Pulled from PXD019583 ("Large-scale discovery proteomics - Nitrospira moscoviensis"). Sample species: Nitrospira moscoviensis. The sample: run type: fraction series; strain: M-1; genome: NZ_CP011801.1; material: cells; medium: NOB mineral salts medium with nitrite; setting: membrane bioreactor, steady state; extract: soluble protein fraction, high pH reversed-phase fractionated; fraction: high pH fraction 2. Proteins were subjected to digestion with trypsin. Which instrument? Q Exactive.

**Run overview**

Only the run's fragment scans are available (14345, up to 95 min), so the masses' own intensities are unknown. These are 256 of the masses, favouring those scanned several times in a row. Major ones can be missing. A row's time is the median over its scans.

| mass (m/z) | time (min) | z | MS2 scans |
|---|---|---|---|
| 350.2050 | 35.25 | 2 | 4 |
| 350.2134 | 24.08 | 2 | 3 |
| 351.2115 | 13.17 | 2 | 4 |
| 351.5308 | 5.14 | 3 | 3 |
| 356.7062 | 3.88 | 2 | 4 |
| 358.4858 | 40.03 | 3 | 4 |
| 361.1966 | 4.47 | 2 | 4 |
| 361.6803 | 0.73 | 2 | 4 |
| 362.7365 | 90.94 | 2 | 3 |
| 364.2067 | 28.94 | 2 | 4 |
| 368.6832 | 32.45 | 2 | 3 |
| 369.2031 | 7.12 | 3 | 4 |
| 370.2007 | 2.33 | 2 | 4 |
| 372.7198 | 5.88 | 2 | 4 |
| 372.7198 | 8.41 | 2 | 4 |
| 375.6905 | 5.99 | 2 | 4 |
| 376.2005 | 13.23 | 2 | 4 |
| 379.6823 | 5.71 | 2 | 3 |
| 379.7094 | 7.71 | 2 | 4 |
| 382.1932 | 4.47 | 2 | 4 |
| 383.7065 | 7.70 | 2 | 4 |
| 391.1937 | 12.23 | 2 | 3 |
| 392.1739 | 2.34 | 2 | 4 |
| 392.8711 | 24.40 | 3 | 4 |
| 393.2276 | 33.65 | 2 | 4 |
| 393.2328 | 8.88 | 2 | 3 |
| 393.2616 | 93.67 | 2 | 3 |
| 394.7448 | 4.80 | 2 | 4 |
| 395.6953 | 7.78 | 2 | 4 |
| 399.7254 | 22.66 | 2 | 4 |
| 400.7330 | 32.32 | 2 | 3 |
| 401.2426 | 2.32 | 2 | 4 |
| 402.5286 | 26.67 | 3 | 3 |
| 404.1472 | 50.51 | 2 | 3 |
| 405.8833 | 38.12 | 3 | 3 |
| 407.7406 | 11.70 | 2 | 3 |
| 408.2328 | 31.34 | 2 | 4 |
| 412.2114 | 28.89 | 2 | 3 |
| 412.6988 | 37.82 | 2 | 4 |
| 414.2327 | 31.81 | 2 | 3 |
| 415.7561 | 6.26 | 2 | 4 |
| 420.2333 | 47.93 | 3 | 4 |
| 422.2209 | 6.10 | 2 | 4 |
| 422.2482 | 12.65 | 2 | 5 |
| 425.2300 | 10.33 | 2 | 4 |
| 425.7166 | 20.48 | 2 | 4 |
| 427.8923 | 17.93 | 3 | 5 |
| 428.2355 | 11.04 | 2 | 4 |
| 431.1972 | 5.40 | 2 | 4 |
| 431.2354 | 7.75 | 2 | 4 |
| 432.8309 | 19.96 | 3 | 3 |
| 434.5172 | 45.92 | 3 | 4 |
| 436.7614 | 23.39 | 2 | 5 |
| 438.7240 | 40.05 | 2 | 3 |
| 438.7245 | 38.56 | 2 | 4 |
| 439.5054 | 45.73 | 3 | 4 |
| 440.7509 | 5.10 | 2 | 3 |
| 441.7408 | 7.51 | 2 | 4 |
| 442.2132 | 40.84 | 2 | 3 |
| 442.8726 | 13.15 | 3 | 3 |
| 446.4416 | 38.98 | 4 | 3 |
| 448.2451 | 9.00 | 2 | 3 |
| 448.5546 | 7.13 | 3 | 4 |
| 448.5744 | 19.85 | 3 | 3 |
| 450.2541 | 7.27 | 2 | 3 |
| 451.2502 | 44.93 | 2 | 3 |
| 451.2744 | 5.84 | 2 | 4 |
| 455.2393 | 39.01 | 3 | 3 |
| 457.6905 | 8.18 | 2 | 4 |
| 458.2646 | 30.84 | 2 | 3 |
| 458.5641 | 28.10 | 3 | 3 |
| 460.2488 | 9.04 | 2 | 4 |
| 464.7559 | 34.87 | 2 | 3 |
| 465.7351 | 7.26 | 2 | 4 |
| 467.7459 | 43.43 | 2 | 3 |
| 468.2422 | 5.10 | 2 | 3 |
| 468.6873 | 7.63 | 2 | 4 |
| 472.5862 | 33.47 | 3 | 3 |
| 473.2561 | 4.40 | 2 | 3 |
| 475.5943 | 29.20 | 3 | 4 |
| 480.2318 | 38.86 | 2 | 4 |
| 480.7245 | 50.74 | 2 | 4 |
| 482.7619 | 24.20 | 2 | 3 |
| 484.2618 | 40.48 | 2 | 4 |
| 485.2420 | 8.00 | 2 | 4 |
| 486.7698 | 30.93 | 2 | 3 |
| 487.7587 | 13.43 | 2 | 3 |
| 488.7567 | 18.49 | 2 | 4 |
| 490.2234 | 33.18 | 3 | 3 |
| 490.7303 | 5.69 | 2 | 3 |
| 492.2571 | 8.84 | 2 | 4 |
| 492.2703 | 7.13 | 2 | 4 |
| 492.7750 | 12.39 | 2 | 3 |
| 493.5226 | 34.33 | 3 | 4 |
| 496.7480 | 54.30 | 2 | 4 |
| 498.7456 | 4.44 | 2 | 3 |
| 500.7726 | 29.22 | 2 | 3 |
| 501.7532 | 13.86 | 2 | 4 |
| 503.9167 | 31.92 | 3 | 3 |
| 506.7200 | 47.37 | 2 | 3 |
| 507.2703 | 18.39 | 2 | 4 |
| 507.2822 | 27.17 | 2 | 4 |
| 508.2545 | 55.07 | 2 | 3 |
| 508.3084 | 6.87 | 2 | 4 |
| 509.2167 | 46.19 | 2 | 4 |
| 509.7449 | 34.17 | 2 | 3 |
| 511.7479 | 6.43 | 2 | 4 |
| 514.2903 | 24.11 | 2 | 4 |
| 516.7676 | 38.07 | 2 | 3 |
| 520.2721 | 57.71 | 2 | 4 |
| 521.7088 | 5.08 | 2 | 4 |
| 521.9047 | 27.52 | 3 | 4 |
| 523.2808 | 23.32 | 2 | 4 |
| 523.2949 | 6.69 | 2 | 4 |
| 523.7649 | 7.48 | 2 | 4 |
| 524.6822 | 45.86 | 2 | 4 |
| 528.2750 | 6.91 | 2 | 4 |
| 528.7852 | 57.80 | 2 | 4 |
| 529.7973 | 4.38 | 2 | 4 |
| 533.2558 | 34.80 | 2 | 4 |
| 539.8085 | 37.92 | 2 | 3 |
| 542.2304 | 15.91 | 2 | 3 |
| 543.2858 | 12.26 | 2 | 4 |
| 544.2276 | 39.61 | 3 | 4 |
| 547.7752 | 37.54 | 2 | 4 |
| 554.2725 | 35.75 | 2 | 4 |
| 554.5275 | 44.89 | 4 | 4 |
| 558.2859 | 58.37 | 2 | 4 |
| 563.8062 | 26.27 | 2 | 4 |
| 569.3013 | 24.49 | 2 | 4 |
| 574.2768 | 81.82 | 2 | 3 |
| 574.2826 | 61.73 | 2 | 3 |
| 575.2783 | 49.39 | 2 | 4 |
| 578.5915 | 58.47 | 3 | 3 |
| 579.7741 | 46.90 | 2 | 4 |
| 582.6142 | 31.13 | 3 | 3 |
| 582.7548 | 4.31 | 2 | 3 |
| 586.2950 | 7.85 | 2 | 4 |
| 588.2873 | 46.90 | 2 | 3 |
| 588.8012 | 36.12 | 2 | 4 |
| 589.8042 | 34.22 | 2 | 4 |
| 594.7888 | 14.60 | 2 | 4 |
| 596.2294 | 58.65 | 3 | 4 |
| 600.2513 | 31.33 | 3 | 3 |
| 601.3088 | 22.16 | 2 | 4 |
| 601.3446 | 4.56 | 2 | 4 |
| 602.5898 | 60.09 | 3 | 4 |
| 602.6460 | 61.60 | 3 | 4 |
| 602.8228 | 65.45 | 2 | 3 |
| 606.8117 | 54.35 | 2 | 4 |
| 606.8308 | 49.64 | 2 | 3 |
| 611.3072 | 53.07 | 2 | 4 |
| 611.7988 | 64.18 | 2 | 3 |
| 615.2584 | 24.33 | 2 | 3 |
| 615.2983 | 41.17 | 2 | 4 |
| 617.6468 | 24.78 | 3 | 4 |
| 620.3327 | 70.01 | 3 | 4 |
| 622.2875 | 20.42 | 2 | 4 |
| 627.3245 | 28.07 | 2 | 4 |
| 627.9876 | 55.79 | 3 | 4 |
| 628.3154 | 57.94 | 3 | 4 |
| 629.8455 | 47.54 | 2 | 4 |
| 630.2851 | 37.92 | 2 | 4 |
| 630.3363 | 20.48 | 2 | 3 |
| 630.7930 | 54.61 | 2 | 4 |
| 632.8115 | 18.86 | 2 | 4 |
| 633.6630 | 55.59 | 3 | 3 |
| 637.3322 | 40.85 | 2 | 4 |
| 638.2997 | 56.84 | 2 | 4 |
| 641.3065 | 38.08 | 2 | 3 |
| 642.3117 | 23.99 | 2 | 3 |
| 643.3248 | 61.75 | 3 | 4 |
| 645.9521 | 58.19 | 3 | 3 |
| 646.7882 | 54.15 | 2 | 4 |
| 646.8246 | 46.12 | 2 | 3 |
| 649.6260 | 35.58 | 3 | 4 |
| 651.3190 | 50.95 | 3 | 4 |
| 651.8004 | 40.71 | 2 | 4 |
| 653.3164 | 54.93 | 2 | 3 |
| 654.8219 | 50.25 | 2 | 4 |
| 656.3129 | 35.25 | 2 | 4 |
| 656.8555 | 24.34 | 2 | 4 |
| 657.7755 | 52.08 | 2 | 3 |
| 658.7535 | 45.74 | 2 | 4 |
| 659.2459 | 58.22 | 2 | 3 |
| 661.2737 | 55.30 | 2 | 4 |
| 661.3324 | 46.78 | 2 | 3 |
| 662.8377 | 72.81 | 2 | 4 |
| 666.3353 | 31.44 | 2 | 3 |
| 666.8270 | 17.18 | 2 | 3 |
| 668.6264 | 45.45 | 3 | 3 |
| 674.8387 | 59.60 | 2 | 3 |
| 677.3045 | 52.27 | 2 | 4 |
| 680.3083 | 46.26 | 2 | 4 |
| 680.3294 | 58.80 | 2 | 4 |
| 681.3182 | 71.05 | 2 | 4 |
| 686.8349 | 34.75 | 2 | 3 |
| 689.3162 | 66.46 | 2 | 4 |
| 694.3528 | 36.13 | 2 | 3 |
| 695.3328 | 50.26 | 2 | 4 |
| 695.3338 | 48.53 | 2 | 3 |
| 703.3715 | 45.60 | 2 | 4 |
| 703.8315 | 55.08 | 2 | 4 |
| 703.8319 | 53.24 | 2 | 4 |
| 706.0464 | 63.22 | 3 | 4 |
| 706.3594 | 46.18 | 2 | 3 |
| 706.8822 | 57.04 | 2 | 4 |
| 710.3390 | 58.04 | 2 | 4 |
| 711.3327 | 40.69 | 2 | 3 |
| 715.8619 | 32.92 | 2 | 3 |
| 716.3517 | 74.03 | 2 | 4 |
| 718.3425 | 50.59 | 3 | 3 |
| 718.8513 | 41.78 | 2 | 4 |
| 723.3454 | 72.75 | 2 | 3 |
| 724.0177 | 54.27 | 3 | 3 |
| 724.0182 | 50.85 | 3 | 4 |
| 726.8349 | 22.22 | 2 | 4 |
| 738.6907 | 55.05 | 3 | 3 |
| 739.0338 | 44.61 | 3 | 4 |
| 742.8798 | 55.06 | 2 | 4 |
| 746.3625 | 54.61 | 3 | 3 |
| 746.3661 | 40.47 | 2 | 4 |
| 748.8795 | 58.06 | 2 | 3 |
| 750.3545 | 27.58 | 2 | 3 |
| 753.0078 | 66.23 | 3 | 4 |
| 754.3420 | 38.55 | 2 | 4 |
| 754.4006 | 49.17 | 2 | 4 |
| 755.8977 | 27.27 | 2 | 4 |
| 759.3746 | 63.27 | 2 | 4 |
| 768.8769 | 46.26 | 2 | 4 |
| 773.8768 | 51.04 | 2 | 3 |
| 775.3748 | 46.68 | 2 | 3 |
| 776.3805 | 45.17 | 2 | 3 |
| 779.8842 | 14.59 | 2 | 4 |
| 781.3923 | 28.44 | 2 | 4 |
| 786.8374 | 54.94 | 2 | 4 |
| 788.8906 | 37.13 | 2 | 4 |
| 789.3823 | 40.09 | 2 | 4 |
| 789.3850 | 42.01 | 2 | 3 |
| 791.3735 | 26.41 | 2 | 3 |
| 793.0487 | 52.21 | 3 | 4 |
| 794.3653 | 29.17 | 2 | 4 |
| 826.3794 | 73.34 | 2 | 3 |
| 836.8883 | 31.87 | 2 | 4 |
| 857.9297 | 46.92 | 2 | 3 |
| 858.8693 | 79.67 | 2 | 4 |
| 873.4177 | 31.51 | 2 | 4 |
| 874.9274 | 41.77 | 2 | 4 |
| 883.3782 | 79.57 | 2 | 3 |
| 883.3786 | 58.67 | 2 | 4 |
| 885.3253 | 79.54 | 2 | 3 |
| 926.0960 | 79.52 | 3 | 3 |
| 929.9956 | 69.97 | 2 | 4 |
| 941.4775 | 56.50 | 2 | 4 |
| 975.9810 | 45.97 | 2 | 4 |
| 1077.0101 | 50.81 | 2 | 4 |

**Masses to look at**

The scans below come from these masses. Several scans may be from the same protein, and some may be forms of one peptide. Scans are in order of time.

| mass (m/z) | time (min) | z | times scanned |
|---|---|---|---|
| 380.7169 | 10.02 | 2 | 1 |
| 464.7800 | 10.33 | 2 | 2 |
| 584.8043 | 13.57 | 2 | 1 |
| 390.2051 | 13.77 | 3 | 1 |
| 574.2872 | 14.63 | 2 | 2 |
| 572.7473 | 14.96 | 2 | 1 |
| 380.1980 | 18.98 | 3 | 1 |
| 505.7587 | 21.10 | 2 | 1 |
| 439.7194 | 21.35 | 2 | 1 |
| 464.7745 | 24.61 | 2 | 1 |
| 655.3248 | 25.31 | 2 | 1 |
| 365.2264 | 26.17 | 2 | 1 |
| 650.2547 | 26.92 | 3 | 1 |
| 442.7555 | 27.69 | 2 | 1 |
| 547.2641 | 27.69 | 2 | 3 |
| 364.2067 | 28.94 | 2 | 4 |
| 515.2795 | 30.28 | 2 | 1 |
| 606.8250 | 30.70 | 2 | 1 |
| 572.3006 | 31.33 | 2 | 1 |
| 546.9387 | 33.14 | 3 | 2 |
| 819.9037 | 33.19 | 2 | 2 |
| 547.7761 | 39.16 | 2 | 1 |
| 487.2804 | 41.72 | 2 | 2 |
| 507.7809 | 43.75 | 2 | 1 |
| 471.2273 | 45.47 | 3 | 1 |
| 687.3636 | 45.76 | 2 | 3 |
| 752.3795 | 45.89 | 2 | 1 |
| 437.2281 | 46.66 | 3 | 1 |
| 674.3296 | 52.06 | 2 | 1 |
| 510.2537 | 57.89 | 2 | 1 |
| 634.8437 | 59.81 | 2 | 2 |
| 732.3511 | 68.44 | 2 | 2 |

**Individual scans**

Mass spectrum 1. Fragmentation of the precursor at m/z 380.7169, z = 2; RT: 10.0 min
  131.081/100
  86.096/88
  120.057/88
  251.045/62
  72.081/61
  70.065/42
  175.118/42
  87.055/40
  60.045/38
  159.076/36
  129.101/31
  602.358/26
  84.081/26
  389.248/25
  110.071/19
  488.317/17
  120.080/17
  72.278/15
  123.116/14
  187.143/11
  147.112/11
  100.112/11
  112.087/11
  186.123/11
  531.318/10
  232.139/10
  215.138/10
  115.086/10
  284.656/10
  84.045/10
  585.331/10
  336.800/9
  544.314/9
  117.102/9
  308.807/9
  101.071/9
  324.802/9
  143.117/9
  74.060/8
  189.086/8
Assignment: SANVTLR
Est. probability: 98%
Also possible: n/a
From: Isocitrate dehydrogenase [NAD] catalytic subunit 5, mitochondrial (IDH, A0A0K2GFJ5)
Assignments:
  131.081 a2
  86.096 imm L/I
  72.081 imm V
  175.118 y1
  87.055 imm N
  60.045 a1
  159.076 b2
  602.358 y5
  389.248 y3
  488.317 y4
  187.143 internal-TL-CO
  112.087 imm R-NH3
  215.138 internal-TL
  585.331 y5-NH3
  74.060 imm T

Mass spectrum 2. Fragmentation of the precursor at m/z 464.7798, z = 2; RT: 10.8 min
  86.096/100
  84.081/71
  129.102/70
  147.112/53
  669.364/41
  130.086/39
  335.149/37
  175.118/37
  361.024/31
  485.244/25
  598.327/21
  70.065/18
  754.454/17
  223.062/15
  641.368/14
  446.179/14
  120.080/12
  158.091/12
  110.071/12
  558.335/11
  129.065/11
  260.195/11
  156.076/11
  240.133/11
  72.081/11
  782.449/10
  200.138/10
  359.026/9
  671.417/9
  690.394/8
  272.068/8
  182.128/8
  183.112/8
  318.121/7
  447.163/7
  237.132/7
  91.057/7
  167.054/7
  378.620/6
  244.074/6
Assignment: RQAEIALK
Est. probability: 98%
Also possible: n/a
From: Argininosuccinate synthase (argG, A0A0K2G8A9)
Assignments:
  86.096 imm L/I
  84.081 imm K-NH3
  129.102 y1-H2O
  147.112 y1
  669.364 b6
  130.086 y1-NH3
  485.244 b4
  598.327 b5
  754.454 a7
  641.368 a6
  260.195 y2
  782.449 b7

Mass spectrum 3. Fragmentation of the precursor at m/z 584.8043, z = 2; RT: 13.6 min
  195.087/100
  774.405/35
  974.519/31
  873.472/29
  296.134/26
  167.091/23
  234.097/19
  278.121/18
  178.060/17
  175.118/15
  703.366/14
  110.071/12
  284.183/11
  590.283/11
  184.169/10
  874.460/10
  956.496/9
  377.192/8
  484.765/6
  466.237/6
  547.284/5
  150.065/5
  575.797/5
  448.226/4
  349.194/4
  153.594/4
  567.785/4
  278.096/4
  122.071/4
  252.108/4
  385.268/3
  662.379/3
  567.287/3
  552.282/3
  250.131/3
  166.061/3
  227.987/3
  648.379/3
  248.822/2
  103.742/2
Assignment: GHTVAITAGGER
Est. probability: 99%
Also possible: n/a
From: DUF3501 domain-containing protein (NITMOv2_4339, A0A0K2GIE2)
Assignments:
  195.087 b2
  774.405 y8
  974.519 y10
  873.472 y9
  296.134 b3
  167.091 a2
  278.121 b3-H2O
  175.118 y1
  703.366 y7
  110.071 imm H
  590.283 y6
  377.192 b4-H2O
  466.237 b5
  547.284 y11-H2O 2+
  575.797 precursor-H2O 2+
  448.226 b5-H2O

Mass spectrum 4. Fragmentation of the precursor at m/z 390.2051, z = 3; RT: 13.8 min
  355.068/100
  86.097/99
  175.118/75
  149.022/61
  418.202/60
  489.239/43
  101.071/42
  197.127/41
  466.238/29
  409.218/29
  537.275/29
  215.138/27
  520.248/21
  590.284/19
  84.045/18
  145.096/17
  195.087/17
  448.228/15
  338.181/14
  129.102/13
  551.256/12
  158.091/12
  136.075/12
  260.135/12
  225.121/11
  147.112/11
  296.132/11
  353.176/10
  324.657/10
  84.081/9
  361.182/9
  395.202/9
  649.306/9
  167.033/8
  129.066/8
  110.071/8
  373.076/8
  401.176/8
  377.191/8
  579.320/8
The same neutral mass as scan 3, at another charge and at about the same time. Recurring here: scan 3's b2, b3, b5, y1 and y6.
Assignment: GHTVAITAGGER
Est. probability: 99%
Also possible: n/a
From: DUF3501 domain-containing protein (NITMOv2_4339, A0A0K2GIE2)
Assignments:
  86.097 imm L/I
  175.118 y1
  418.202 y4
  489.239 y5
  101.071 internal-AG-CO
  197.127 internal-IT-H2O
  466.238 b5
  409.218 internal-HTVA
  215.138 internal-IT
  590.284 y6
  84.045 imm E-H2O
  195.087 b2
  448.228 b5-H2O
  338.181 internal-HTV
  158.091 y1-NH3
  296.132 b3
  361.182 y3
  395.202 b4
  129.066 internal-AG
  110.071 imm H
  401.176 y4-NH3
  377.191 b4-H2O
  579.320 b6

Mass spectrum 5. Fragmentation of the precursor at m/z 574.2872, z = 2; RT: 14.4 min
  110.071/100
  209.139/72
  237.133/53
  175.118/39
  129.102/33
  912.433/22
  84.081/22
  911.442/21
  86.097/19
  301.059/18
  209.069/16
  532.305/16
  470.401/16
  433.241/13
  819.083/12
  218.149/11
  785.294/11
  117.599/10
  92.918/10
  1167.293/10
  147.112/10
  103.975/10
Assignment: HVTYDVGGTAK
Est. probability: 99%
Also possible: n/a
From: Isocitrate dehydrogenase [NAD] catalytic subunit 5, mitochondrial (IDH, A0A0K2GFJ5)
Assignments:
  110.071 imm H
  209.139 a2
  237.133 b2
  129.102 y1-H2O
  84.081 imm K-NH3
  911.442 y9
  532.305 y6
  433.241 y5
  218.149 y2
  147.112 y1

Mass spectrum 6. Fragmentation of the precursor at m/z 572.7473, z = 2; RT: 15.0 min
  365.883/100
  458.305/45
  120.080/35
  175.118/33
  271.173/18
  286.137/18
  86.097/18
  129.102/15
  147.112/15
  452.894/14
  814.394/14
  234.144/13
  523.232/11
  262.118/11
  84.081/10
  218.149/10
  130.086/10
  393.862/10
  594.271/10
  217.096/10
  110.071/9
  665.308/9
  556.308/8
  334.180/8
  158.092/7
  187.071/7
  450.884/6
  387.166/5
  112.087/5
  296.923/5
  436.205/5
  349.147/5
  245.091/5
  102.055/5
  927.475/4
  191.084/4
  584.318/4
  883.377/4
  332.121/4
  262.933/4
Assignment: FNSMAASSDSK
Est. probability: 99%
Also possible: n/a
From: CDP-diacylglycerol--serine O-phosphatidyltransferase (pssA, A0A0K2G9L6)
Assignments:
  120.080 imm F
  129.102 y1-H2O
  147.112 y1
  234.144 y2
  523.232 y5
  262.118 b2
  84.081 imm K-NH3
  130.086 y1-NH3
  594.271 y6
  665.308 y7
  436.205 y4
  349.147 b3
  245.091 b2-NH3
  883.377 y9
  332.121 b3-NH3

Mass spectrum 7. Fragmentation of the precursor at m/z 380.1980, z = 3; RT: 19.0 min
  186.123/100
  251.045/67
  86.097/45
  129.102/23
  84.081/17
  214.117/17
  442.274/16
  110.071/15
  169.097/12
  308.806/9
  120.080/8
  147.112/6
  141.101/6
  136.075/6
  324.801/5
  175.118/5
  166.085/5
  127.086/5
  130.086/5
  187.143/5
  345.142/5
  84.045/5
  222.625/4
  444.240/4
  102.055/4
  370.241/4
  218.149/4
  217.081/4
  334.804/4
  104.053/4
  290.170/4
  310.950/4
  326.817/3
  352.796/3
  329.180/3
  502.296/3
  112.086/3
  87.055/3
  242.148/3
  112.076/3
Assignment: ITDETHPLGR
Est. probability: 90%
Also possible: n/a
From: Lipoprotein (NITMOv2_2212, A0A0K2GCF3)
Assignments:
  86.097 imm L/I
  442.274 y4
  110.071 imm H
  175.118 y1
  187.143 a2
  84.045 imm E-H2O
  102.055 imm E
  290.170 y5 2+
  112.086 imm R-NH3

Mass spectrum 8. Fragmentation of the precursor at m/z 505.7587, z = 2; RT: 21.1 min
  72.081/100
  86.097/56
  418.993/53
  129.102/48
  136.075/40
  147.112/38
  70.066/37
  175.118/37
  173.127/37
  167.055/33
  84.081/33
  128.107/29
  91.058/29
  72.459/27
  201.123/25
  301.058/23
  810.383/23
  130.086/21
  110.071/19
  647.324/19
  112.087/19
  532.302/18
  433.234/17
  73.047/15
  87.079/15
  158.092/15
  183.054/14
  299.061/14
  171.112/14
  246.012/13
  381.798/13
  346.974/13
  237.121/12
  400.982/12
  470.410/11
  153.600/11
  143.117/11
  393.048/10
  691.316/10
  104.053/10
Compared with scan 5, the neutral mass is about 137.06 Da lighter. Recurring here: scan 5's y1, y5 and y6.
Assignment: VTYDVGGTAK
Est. probability: 99%
Also possible: n/a
From: Isocitrate dehydrogenase [NAD] catalytic subunit 5, mitochondrial (IDH, A0A0K2GFJ5)
Assignments:
  72.081 imm V
  129.102 y1-H2O
  136.075 imm Y
  147.112 y1
  173.127 a2
  84.081 imm K-NH3
  201.123 b2
  810.383 y8
  130.086 y1-NH3
  647.324 y7
  532.302 y6
  433.234 y5

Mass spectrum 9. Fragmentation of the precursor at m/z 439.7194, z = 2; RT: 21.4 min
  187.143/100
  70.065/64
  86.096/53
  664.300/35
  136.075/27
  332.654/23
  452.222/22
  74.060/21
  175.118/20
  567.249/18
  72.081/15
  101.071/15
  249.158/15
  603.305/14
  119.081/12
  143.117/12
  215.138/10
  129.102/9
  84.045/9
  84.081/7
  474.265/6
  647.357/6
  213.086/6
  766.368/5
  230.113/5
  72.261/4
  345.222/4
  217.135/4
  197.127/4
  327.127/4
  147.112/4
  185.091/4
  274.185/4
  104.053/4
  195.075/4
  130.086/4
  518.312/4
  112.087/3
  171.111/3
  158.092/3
Assignment: TLPDNYR
Est. probability: 98%
Also possible: n/a
From: NADH-quinone oxidoreductase subunit I (nuoI, A0A0K2G8Q5)
Assignments:
  187.143 a2
  70.065 imm P
  86.096 imm L/I
  664.300 y5
  136.075 imm Y
  332.654 y5 2+
  452.222 y3
  74.060 a1
  175.118 y1
  567.249 y4
  215.138 b2
  213.086 internal-PD
  197.127 b2-H2O
  327.127 internal-PDN
  185.091 internal-PD-CO
  112.087 imm R-NH3
  158.092 y1-NH3

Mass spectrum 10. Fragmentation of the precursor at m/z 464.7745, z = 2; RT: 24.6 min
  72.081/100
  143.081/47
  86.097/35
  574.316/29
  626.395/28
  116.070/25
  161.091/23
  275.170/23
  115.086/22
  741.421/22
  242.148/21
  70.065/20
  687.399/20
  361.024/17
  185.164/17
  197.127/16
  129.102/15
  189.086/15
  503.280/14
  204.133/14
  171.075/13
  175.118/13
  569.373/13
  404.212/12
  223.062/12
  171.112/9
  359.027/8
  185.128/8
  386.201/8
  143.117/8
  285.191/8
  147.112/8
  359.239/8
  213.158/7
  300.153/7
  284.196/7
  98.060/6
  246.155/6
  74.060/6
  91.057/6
Assignment: AAVLAVEAGK
Est. probability: 99%
Also possible: n/a
From: UDP-2,3-diacylglucosamine pyrophosphatase (NITMOv2_3535, A0A0K2GH48)
Assignments:
  72.081 imm V
  143.081 b2
  86.097 imm L/I
  574.316 y6
  275.170 y3
  115.086 a2
  242.148 b3
  687.399 y7
  185.164 internal-VL-CO
  129.102 y1-H2O
  503.280 y5
  204.133 y2
  404.212 y4
  171.112 internal-AV
  185.128 internal-LA
  386.201 y4-H2O
  143.117 internal-AV-CO
  147.112 y1
  213.158 internal-VL
  300.153 internal-AVE
  284.196 internal-AVL

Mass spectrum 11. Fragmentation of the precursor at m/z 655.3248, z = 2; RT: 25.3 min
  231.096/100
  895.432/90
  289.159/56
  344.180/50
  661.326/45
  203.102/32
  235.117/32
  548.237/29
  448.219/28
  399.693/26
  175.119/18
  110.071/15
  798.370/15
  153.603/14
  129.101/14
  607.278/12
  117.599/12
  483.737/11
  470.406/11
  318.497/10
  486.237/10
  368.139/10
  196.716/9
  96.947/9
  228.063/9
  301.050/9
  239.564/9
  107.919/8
Assignment: TELAPHLGSDNR
Est. probability: 99%
Also possible: n/a
From: Sirohydrochlorin cobaltochelatase (cbiX, A0A0K2GAX3)
Assignments:
  231.096 b2
  895.432 y8
  289.159 y2
  344.180 b3
  661.326 y6
  203.102 a2
  235.117 internal-PH
  548.237 y5
  448.219 y8 2+
  399.693 y7 2+
  175.119 y1
  110.071 imm H
  798.370 y7
  607.278 internal-PHLGSD
  483.737 y9 2+

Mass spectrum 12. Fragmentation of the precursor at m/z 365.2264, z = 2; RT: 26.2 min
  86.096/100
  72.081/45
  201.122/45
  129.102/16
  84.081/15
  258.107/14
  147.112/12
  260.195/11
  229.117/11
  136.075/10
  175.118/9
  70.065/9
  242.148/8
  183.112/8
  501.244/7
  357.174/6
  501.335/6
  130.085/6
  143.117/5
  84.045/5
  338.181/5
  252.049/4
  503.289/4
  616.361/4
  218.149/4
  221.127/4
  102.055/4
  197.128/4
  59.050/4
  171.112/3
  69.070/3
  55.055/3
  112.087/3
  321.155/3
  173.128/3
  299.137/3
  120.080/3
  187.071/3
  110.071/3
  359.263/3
Assignment: LDAAVLK
Est. probability: 98%
Also possible: n/a
From: Lysine--tRNA ligase (lysU, A0A0K2GCL3)
Assignments:
  86.096 imm L/I
  72.081 imm V
  201.122 a2
  129.102 y1-H2O
  84.081 imm K-NH3
  258.107 internal-DAA
  147.112 y1
  260.195 y2
  229.117 b2
  242.148 internal-AAV
  357.174 internal-DAAV
  501.335 y5
  130.085 y1-NH3
  143.117 internal-AV-CO
  616.361 y6
  171.112 internal-AV
  187.071 internal-DA
  359.263 y3

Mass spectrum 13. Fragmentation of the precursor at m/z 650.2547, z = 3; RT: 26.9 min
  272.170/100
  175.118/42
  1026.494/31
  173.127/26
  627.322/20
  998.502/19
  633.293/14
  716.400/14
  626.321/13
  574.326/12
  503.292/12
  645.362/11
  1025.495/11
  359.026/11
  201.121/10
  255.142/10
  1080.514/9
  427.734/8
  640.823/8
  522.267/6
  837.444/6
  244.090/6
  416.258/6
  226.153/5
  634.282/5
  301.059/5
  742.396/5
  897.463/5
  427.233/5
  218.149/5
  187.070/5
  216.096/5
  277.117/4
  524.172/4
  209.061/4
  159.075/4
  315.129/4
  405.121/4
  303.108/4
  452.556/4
Assignment: unidentified

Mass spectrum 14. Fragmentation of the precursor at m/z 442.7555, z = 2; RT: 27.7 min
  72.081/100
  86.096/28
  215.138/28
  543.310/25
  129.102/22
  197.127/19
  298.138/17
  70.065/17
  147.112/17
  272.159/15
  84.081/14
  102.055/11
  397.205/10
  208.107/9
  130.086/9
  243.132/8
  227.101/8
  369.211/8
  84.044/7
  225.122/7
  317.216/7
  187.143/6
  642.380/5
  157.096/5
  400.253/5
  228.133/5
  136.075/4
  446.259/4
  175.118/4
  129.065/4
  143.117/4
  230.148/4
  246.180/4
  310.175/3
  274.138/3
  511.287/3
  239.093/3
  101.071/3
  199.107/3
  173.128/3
Assignment: EIVPEAVK
Est. probability: 99%
Also possible: n/a
From: 3-isopropylmalate dehydrogenase (leuB, A0A0K2G8M7)
Assignments:
  72.081 imm V
  86.096 imm L/I
  215.138 a2
  543.310 y5
  129.102 y1-H2O
  197.127 internal-VP
  298.138 internal-PEA
  70.065 imm P
  147.112 y1
  272.159 y5 2+
  84.081 imm K-NH3
  102.055 a1
  397.205 internal-VPEA
  130.086 y1-NH3
  243.132 b2
  227.101 internal-PE
  84.044 imm E-H2O
  225.122 b2-H2O
  317.216 y3
  642.380 y6
  446.259 y4
  246.180 y2
  199.107 internal-PE-CO

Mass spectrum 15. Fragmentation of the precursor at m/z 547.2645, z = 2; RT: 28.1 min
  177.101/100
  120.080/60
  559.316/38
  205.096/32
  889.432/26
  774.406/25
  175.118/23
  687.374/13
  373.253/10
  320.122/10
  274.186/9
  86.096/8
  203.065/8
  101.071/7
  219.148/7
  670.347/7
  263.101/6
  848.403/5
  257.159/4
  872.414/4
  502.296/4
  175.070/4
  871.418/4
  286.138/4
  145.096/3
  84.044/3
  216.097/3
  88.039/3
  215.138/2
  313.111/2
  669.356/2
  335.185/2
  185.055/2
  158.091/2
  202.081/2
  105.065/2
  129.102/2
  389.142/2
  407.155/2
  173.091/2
Assignment: GFDSQGEVVR
Est. probability: 99%
Also possible: n/a
From: Proteasome-associated ATPase (arc, A0A0K2GG68)
Assignments:
  177.101 a2
  120.080 imm F
  559.316 y5
  205.096 b2
  889.432 y8
  774.406 y7
  175.118 y1
  687.374 y6
  373.253 y3
  320.122 b3
  274.186 y2
  203.065 internal-DS
  101.071 imm Q
  670.347 y6-NH3
  263.101 internal-FD
  257.159 y2-NH3
  872.414 y8-NH3
  502.296 y4
  175.070 internal-DS-CO
  871.418 y8-H2O
  286.138 internal-GEV
  84.044 imm E-H2O
  216.097 internal-SQ
  88.039 imm D
  335.185 y6-H2O 2+
  185.055 internal-DS-H2O
  158.091 y1-NH3
  389.142 b4-H2O
  407.155 b4

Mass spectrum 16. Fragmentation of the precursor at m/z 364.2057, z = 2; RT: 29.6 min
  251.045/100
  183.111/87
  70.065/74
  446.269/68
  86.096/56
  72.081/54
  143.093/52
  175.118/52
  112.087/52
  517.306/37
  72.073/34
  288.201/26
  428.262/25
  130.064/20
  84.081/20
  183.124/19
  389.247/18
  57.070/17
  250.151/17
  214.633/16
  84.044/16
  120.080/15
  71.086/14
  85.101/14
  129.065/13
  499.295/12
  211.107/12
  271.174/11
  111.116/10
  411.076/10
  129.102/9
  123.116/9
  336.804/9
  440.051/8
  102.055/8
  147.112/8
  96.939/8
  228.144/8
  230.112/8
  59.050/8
Assignment: [-17.0265]-QVAGTLR
Est. probability: 99%
Also possible: n/a
From: ATP synthase subunit alpha (atpA, A0A0K2G725)
Assignments:
  183.111 a2
  446.269 y4
  86.096 imm L/I
  72.081 imm V
  175.118 y1
  112.087 imm R-NH3
  517.306 y5
  288.201 y2
  428.262 y4-H2O
  389.247 y3
  250.151 y5-H2O 2+
  214.633 y4-H2O 2+
  84.044 a1
  129.065 internal-AG
  499.295 y5-H2O
  211.107 b2
  271.174 y2-NH3
  230.112 internal-AGT

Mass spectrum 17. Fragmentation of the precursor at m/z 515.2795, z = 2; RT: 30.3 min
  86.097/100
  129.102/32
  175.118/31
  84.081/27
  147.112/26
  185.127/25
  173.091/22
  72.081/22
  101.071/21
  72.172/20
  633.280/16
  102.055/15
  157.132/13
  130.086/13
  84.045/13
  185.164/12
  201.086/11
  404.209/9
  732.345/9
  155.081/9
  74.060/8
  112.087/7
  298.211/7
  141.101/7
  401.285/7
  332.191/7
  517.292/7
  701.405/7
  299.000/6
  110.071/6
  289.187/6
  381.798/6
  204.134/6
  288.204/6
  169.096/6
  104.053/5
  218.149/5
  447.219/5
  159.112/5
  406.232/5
Assignment: AEQALLDAAK
Est. probability: 99%
Also possible: n/a
From: Mechanosensitive ion channel family protein (NITMOv2_4803, A0A0K2GJQ5)
Assignments:
  86.097 imm L/I
  129.102 y1-H2O
  84.081 imm K-NH3
  147.112 y1
  173.091 a2
  101.071 imm Q
  102.055 imm E
  130.086 y1-NH3
  84.045 imm E-H2O
  201.086 b2
  404.209 y4
  298.211 internal-ALL
  517.292 y5
  701.405 y7
  289.187 y3
  218.149 y2
  406.232 y8-H2O 2+

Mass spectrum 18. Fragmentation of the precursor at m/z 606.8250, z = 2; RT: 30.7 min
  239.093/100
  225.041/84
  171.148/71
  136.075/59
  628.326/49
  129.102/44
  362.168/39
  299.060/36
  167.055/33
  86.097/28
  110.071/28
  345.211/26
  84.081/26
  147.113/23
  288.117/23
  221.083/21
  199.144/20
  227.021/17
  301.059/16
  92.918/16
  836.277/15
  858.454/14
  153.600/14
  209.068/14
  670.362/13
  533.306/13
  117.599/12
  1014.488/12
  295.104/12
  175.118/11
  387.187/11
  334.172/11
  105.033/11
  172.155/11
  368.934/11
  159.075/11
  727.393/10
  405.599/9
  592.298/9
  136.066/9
Assignment: VVSAEVPGEPTK
Est. probability: 85%
Also possible: n/a
From: NADH-quinone oxidoreductase subunit I (nuoI, A0A0K2G8Q5)
Assignments:
  171.148 a2
  628.326 y6
  129.102 y1-H2O
  345.211 y3
  84.081 imm K-NH3
  147.113 y1
  288.117 internal-SAE
  199.144 b2
  1014.488 y10
  387.187 internal-VSAE
  727.393 y7

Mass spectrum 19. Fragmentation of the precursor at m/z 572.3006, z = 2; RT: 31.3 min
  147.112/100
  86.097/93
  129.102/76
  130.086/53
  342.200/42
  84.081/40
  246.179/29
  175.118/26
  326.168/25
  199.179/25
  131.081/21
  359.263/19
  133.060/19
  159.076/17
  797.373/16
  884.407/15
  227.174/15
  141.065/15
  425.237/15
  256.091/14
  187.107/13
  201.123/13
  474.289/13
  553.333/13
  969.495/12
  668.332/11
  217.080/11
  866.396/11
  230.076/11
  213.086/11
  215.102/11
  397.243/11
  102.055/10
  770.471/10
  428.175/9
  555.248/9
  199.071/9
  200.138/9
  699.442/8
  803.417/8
Assignment: [-17.0265]-QRESAIESIK
Est. probability: 99%
Also possible: n/a
From: Outer membrane lipoprotein-sorting protein (NITMOv2_1466, A0A0K2GAB4)
Assignments:
  147.112 y1
  86.097 imm L/I
  129.102 y1-H2O
  130.086 y1-NH3
  84.081 imm K-NH3
  797.373 b7
  884.407 b8
  668.332 b6
  866.396 b8-H2O
  102.055 imm E
  555.248 b5

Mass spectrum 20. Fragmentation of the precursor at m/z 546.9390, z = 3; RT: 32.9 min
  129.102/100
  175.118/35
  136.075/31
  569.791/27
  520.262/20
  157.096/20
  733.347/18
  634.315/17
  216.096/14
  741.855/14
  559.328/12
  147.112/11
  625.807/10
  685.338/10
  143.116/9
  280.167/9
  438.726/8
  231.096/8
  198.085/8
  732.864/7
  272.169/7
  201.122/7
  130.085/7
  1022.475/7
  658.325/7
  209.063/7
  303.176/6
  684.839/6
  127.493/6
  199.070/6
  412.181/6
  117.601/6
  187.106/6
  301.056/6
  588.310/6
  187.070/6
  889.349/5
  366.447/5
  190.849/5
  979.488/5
Assignment: GVNTEVYTTDEVRR
Est. probability: 99%
Also possible: n/a
From: 3-isopropylmalate dehydrogenase (leuB, A0A0K2G8M7)
Assignments:
  129.102 a2
  175.118 y1
  136.075 imm Y
  569.791 y9 2+
  520.262 y8 2+
  157.096 b2
  733.347 y12-NH3 2+
  634.315 y10 2+
  216.096 internal-NT
  741.855 y12 2+
  559.328 y4
  625.807 y10-NH3 2+
  685.338 y11 2+ M+1
  280.167 y4 2+
  438.726 y7 2+
  231.096 internal-TE
  198.085 internal-NT-H2O
  732.864 y12-H2O 2+
  1022.475 y8-NH3
  684.839 y11 2+

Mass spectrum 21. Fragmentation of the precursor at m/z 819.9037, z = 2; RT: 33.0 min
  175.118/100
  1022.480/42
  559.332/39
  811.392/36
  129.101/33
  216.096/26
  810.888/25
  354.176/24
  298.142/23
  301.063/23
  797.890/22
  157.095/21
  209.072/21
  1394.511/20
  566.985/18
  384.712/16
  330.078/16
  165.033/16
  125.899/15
The same neutral mass as scan 20, at another charge and at about the same time. The peaks in common include scan 20's b2, y1 and y4.
Assignment: GVNTEVYTTDEVRR
Est. probability: 60%
Also possible: n/a
From: 3-isopropylmalate dehydrogenase (leuB, A0A0K2G8M7), if the peptide is right
Assignments:
  175.118 y1
  1022.480 y8-NH3
  559.332 y4
  811.392 precursor-NH3 2+
  129.101 a2
  216.096 internal-NT
  810.888 precursor-H2O 2+
  354.176 b4-H2O
  157.095 b2

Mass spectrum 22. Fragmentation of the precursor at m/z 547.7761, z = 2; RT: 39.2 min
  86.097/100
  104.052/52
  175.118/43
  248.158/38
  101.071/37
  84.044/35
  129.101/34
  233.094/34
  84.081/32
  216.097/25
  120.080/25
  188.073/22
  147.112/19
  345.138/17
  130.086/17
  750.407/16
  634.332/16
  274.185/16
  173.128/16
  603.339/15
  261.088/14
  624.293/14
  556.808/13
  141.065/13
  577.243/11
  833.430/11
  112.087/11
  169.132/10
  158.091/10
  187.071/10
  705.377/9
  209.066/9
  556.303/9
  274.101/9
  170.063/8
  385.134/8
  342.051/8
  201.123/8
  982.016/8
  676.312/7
Assignment: TNEFTVEVR
Est. probability: 99%
Also possible: n/a
From: Lysine--tRNA ligase (lysU, A0A0K2GCL3)
Assignments:
  175.118 y1
  84.044 imm E-H2O
  216.097 b2
  120.080 imm F
  345.138 b3
  750.407 y6
  274.185 y2
  603.339 y5
  112.087 imm R-NH3
  158.091 y1-NH3

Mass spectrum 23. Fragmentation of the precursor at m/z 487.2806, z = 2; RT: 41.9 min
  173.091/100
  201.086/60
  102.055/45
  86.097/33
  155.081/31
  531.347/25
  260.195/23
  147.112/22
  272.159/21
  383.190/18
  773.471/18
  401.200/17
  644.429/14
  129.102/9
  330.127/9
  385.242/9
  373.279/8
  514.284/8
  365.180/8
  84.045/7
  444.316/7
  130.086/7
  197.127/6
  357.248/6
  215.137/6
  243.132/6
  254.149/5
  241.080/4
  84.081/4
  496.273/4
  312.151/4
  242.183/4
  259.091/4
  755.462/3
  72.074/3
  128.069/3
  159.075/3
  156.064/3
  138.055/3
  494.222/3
Assignment: AEEISAIIK
Est. probability: 99%
Also possible: n/a
From: ATP synthase subunit alpha (atpA, A0A0K2G725)
Assignments:
  173.091 a2
  201.086 b2
  102.055 imm E
  86.097 imm L/I
  531.347 y5
  260.195 y2
  147.112 y1
  272.159 internal-ISA
  773.471 y7
  401.200 internal-EISA
  644.429 y6
  129.102 y1-H2O
  330.127 b3
  385.242 internal-ISAI
  373.279 y3
  84.045 imm E-H2O
  444.316 y4
  130.086 y1-NH3
  215.137 internal-EI-CO
  243.132 internal-EI
  254.149 internal-ISA-H2O
  241.080 internal-EE-H2O
  84.081 imm K-NH3
  242.183 y2-H2O
  259.091 internal-EE
  755.462 y7-H2O
  159.075 internal-SA

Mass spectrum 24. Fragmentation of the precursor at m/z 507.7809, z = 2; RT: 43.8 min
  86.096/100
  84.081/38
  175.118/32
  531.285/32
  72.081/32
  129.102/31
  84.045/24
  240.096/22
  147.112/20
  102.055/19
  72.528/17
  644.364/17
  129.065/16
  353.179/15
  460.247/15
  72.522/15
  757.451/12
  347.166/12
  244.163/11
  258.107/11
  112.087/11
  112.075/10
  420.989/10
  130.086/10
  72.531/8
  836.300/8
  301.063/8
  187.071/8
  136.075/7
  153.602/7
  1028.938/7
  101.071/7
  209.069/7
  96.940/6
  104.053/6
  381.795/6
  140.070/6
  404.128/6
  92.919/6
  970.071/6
Assignment: EQLLAIGDR
Est. probability: 99%
Also possible: n/a
From: NADH-quinone oxidoreductase subunit I (nuoI, A0A0K2G8Q5)
Assignments:
  86.096 imm L/I
  175.118 y1
  531.285 y5
  84.045 imm E-H2O
  240.096 b2-H2O
  102.055 a1
  644.364 y6
  353.179 b3-H2O
  460.247 y4
  757.451 y7
  347.166 y3
  258.107 b2
  112.087 imm R-NH3
  101.071 imm Q

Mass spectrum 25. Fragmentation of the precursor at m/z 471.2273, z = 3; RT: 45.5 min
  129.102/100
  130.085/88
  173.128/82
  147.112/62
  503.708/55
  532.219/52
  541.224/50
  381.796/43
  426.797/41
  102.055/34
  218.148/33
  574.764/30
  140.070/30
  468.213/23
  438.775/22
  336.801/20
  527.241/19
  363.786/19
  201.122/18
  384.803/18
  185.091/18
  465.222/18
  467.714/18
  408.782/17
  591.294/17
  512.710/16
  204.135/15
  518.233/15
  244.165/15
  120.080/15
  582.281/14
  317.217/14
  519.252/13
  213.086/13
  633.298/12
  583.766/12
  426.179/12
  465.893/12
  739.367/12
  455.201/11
Assignment: ETGSVIQVGDGIAK with a calcium ion in place of two protons (+37.947 Da) (unlocalised)
Est. probability: 40%
Also possible: n/a
From: ATP synthase subunit alpha (atpA, A0A0K2G725), if the peptide is right
Assignments:
  129.102 y1-H2O
  130.085 y1-NH3
  147.112 y1
  541.224 y5
  102.055 a1
  218.148 y2
  201.122 y2-NH3
  465.222 precursor-H2O 3+
  591.294 y12 2+
  582.281 y12-H2O 2+
  213.086 b2-H2O
  633.298 y13-NH3 2+

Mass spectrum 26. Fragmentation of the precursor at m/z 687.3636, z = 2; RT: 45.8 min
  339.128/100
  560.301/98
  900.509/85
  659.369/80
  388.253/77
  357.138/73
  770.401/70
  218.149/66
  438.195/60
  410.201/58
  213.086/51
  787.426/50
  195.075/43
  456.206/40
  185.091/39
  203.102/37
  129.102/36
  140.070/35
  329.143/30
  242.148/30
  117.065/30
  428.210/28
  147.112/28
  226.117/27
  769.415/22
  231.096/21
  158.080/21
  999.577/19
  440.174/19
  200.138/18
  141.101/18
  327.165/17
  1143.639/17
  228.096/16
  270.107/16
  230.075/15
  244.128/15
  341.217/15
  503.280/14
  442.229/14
Assignment: ETGSVIQVGDGIAK
Est. probability: 99%
Also possible: n/a
From: ATP synthase subunit alpha (atpA, A0A0K2G725)
Assignments:
  560.301 y6
  900.509 y9
  659.369 y7
  388.253 y4
  357.138 b4-H2O
  770.401 y8-NH3
  218.149 y2
  213.086 b2-H2O
  787.426 y8
  456.206 b5-H2O
  203.102 a2
  129.102 y1-H2O
  329.143 internal-VGDG
  242.148 internal-IQ
  147.112 y1
  226.117 internal-GSV-H2O
  769.415 y8-H2O
  231.096 b2
  999.577 y10
  200.138 y2-H2O
  1143.639 y12
  270.107 b3-H2O
  230.075 internal-GDG
  244.128 internal-GSV
  341.217 internal-VIQ
  503.280 y5

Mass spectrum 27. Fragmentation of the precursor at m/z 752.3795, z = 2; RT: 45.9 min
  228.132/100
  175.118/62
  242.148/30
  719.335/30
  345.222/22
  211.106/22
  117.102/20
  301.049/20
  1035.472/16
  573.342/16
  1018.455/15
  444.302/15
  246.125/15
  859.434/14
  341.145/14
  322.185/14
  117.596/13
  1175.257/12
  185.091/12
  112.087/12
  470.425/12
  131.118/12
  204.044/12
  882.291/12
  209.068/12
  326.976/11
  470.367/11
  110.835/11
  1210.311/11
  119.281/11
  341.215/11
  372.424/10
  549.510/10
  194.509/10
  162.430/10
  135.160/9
Assignment: VQIQSMEDEIRR
Est. probability: 99%
Also possible: n/a
From: Proteasome-associated ATPase (arc, A0A0K2GG68)
Assignments:
  228.132 b2
  175.118 y1
  211.106 b2-NH3
  1035.472 y8
  573.342 y4
  1018.455 y8-NH3
  444.302 y3
  112.087 imm R-NH3
  341.215 b3

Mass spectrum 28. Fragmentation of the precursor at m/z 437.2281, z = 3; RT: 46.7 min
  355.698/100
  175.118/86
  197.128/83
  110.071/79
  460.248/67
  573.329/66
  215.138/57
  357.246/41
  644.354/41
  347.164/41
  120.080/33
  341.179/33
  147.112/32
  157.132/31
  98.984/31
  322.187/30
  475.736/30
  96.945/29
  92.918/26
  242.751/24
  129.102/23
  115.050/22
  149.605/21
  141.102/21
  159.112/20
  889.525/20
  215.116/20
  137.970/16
Assignment: ELVEEHLLGDR
Est. probability: 95%
Also possible: n/a
From: Sirohydrochlorin cobaltochelatase (cbiX, A0A0K2GAX3)
Assignments:
  355.698 y6 2+
  175.118 y1
  110.071 imm H
  460.248 y4
  573.329 y5
  215.138 a2
  347.164 y3
  475.736 y8-H2O 2+

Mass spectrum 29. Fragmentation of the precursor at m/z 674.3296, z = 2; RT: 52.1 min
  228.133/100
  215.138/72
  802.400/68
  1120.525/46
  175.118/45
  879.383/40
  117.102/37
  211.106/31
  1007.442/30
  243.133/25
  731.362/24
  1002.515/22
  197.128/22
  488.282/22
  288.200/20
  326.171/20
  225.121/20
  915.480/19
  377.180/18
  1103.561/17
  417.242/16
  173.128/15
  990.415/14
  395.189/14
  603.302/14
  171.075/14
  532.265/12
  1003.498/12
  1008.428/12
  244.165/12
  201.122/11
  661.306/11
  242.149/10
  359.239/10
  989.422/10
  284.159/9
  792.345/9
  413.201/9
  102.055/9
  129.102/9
Relative to scan 27, the neutral mass is about 156.10 Da lighter. Shared peaks include scan 27's b2 and y1. Moved by the same mass: that scan's y3 to 288.200 (y2 here), y4 to 417.242 (y3 here), y8 to 879.383 (y7 here).
Assignment: VQIQSMEDEIR
Est. probability: 99%
Also possible: n/a
From: Proteasome-associated ATPase (arc, A0A0K2GG68)
Assignments:
  228.133 b2
  1120.525 y9
  175.118 y1
  879.383 y7
  211.106 b2-NH3
  1007.442 y8
  288.200 y2
  417.242 y3
  990.415 y8-NH3
  532.265 y4
  661.306 y5
  242.149 internal-QI
  989.422 y8-H2O
  792.345 y6
  102.055 imm E
Likely also present: ELTSLAQDEIAR [z=2] - b2 243.133, y3 359.239, y4 488.282, y5 603.302, y6 731.362, y7 802.400, y8 915.480, y9 1002.515, y10 1103.561

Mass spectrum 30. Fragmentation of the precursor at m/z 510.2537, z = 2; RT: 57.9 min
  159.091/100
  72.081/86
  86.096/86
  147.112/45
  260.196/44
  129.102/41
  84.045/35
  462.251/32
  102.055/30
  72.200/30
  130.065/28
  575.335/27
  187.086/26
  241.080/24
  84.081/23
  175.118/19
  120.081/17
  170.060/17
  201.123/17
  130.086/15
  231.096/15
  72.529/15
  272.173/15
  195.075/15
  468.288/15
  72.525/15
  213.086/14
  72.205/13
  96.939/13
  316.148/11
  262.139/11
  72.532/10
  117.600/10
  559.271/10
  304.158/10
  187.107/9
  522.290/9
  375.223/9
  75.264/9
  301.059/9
Assignment: EEWLSDLK
Est. probability: 90%
Also possible: n/a
From: DUF3501 domain-containing protein (NITMOv2_4339, A0A0K2GIE2)
Assignments:
  159.091 imm W
  86.096 imm L/I
  147.112 y1
  260.196 y2
  129.102 y1-H2O
  84.045 imm E-H2O
  462.251 y4
  102.055 a1
  575.335 y5
  241.080 b2-H2O
  84.081 imm K-NH3
  201.123 internal-LS
  130.086 y1-NH3
  231.096 a2
  316.148 internal-LSD
  375.223 y3

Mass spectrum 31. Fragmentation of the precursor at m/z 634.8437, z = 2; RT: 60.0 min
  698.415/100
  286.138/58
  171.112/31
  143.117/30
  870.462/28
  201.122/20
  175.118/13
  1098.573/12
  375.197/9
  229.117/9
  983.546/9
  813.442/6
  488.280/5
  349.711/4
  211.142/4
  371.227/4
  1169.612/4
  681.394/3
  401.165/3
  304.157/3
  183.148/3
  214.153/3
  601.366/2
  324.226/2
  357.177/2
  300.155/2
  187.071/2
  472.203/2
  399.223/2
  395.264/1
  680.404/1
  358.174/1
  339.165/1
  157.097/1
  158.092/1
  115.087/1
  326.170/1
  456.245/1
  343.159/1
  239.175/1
Assignment: VADLGDPLLAER
Est. probability: 99%
Also possible: n/a
From: Proteasome-associated ATPase (arc, A0A0K2GG68)
Assignments:
  698.415 y6
  286.138 b3
  171.112 b2
  143.117 a2
  870.462 y8
  201.122 internal-DL-CO
  175.118 y1
  1098.573 y10
  375.197 y3
  229.117 internal-DL
  983.546 y9
  813.442 y7
  488.280 y4
  349.711 y6 2+
  211.142 internal-PL
  371.227 a4
  1169.612 y11
  681.394 y6-NH3
  401.165 internal-DLGD
  304.157 y2
  183.148 internal-PL-CO
  601.366 y5
  324.226 internal-PLL
  357.177 internal-ADLG
  300.155 internal-ADL
  187.071 internal-AD
  399.223 b4
  395.264 internal-PLLA
  680.404 y6-H2O
  358.174 y3-NH3
  158.092 y1-NH3
  326.170 internal-DPL
  456.245 b5

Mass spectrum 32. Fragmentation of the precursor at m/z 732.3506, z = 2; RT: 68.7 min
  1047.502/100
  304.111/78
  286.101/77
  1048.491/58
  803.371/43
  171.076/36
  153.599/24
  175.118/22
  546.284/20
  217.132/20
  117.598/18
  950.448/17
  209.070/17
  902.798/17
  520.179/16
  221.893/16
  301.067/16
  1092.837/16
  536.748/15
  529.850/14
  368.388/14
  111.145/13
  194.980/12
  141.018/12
Assignment: STDLPFAADELER
Est. probability: 90%
Also possible: n/a
From: Proteasome-associated ATPase (arc, A0A0K2GG68)
Assignments:
  1047.502 y9
  304.111 b3
  286.101 b3-H2O
  171.076 b2-H2O
  175.118 y1
  546.284 y4
  950.448 y8

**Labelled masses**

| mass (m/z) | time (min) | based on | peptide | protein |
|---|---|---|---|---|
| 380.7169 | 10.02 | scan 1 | SANVTLR | IDH |
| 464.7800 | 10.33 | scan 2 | RQAEIALK | argG |
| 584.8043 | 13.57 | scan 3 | GHTVAITAGGER | DUF3501 domain-containing protein (A0A0K2GIE2) |
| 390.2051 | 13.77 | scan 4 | GHTVAITAGGER | DUF3501 domain-containing protein (A0A0K2GIE2) |
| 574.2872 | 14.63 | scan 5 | HVTYDVGGTAK | IDH |
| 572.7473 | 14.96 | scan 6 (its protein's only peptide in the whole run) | FNSMAASSDSK | pssA (rests on one peptide) |
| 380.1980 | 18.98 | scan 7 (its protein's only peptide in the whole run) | ITDETHPLGR | Lipoprotein (A0A0K2GCF3) (rests on one peptide) |
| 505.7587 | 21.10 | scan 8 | VTYDVGGTAK | IDH |
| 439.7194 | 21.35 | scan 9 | TLPDNYR | nuoI |
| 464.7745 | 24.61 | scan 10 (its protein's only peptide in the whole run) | AAVLAVEAGK | UDP-2,3-diacylglucosamine pyrophosphatase (A0A0K2GH48) (rests on one peptide) |
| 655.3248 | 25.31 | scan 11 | TELAPHLGSDNR | cbiX |
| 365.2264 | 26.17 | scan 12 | LDAAVLK | lysU |
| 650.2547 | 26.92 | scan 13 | unknown | - |
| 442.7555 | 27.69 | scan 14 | EIVPEAVK | leuB |
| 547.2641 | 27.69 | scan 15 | GFDSQGEVVR | arc |
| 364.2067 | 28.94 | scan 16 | [-17.0265]-QVAGTLR | atpA |
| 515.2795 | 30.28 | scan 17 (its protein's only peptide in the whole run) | AEQALLDAAK | Mechanosensitive ion channel family protein (A0A0K2GJQ5) (rests on one peptide) |
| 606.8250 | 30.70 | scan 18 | VVSAEVPGEPTK | nuoI |
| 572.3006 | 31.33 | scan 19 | [-17.0265]-QRESAIESIK | Outer membrane lipoprotein-sorting protein (A0A0K2GAB4) |
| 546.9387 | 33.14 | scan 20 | GVNTEVYTTDEVRR | leuB |
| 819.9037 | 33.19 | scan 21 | GVNTEVYTTDEVRR (uncertain) | leuB, if the peptide is right |
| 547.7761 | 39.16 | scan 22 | TNEFTVEVR | lysU |
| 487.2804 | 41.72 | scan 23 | AEEISAIIK | atpA |
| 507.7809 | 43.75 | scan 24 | EQLLAIGDR | nuoI |
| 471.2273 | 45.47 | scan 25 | ETGSVIQVGDGIAK with a calcium ion in place of two protons (+37.947 Da) (unlocalised) (only a guess) | atpA, if the peptide is right |
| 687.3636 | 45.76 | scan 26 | ETGSVIQVGDGIAK | atpA |
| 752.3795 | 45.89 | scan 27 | VQIQSMEDEIRR | arc |
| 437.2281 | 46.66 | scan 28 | ELVEEHLLGDR | cbiX |
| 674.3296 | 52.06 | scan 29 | VQIQSMEDEIR | arc |
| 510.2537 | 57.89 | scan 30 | EEWLSDLK | DUF3501 domain-containing protein (A0A0K2GIE2) |
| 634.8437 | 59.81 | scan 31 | VADLGDPLLAER | arc |
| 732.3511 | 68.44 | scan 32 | STDLPFAADELER | arc |

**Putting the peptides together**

- Scans 1, 5 and 8: 3 peptides of Isocitrate dehydrogenase [NAD] catalytic subunit 5, mitochondrial (IDH, A0A0K2GFJ5). These scans cover residues 81-87 and 311-321 of its 337 residues.
- Scans 3, 4 and 30: 2 peptides of DUF3501 domain-containing protein (NITMOv2_4339, A0A0K2GIE2). These scans cover residues 114-125 and 186-193 of its 196 residues.
- Scans 9, 18 and 24: 3 peptides of NADH-quinone oxidoreductase subunit I (nuoI, A0A0K2G8Q5). These scans cover residues 45-51, 83-94 and 143-151 of its 182 residues.
- Scans 11 and 28: 2 peptides of Sirohydrochlorin cobaltochelatase (cbiX, A0A0K2GAX3). These scans cover residues 222-233 and 372-382 of its 393 residues.
- Scans 12 and 22: 2 peptides of Lysine--tRNA ligase (lysU, A0A0K2GCL3). These scans cover residues 122-130 and 328-334 of its 494 residues.
- Scans 14 and 20: 2 peptides of 3-isopropylmalate dehydrogenase (leuB, A0A0K2G8M7). These scans cover residues 16-23 and 158-171 of its 357 residues. Scan 21 may belong here too.
- Scans 15, 27, 29, 31 and 32: 5 peptides of Proteasome-associated ATPase (arc, A0A0K2GG68). These scans cover residues 48-59, 158-167, 188-199 and 437-449 of its 589 residues.
- Scans 16, 23 and 26: 3 peptides of ATP synthase subunit alpha (atpA, A0A0K2G725). These scans cover residues 5-13, 27-40 and 377-383 of its 505 residues. Scan 25 may belong here too.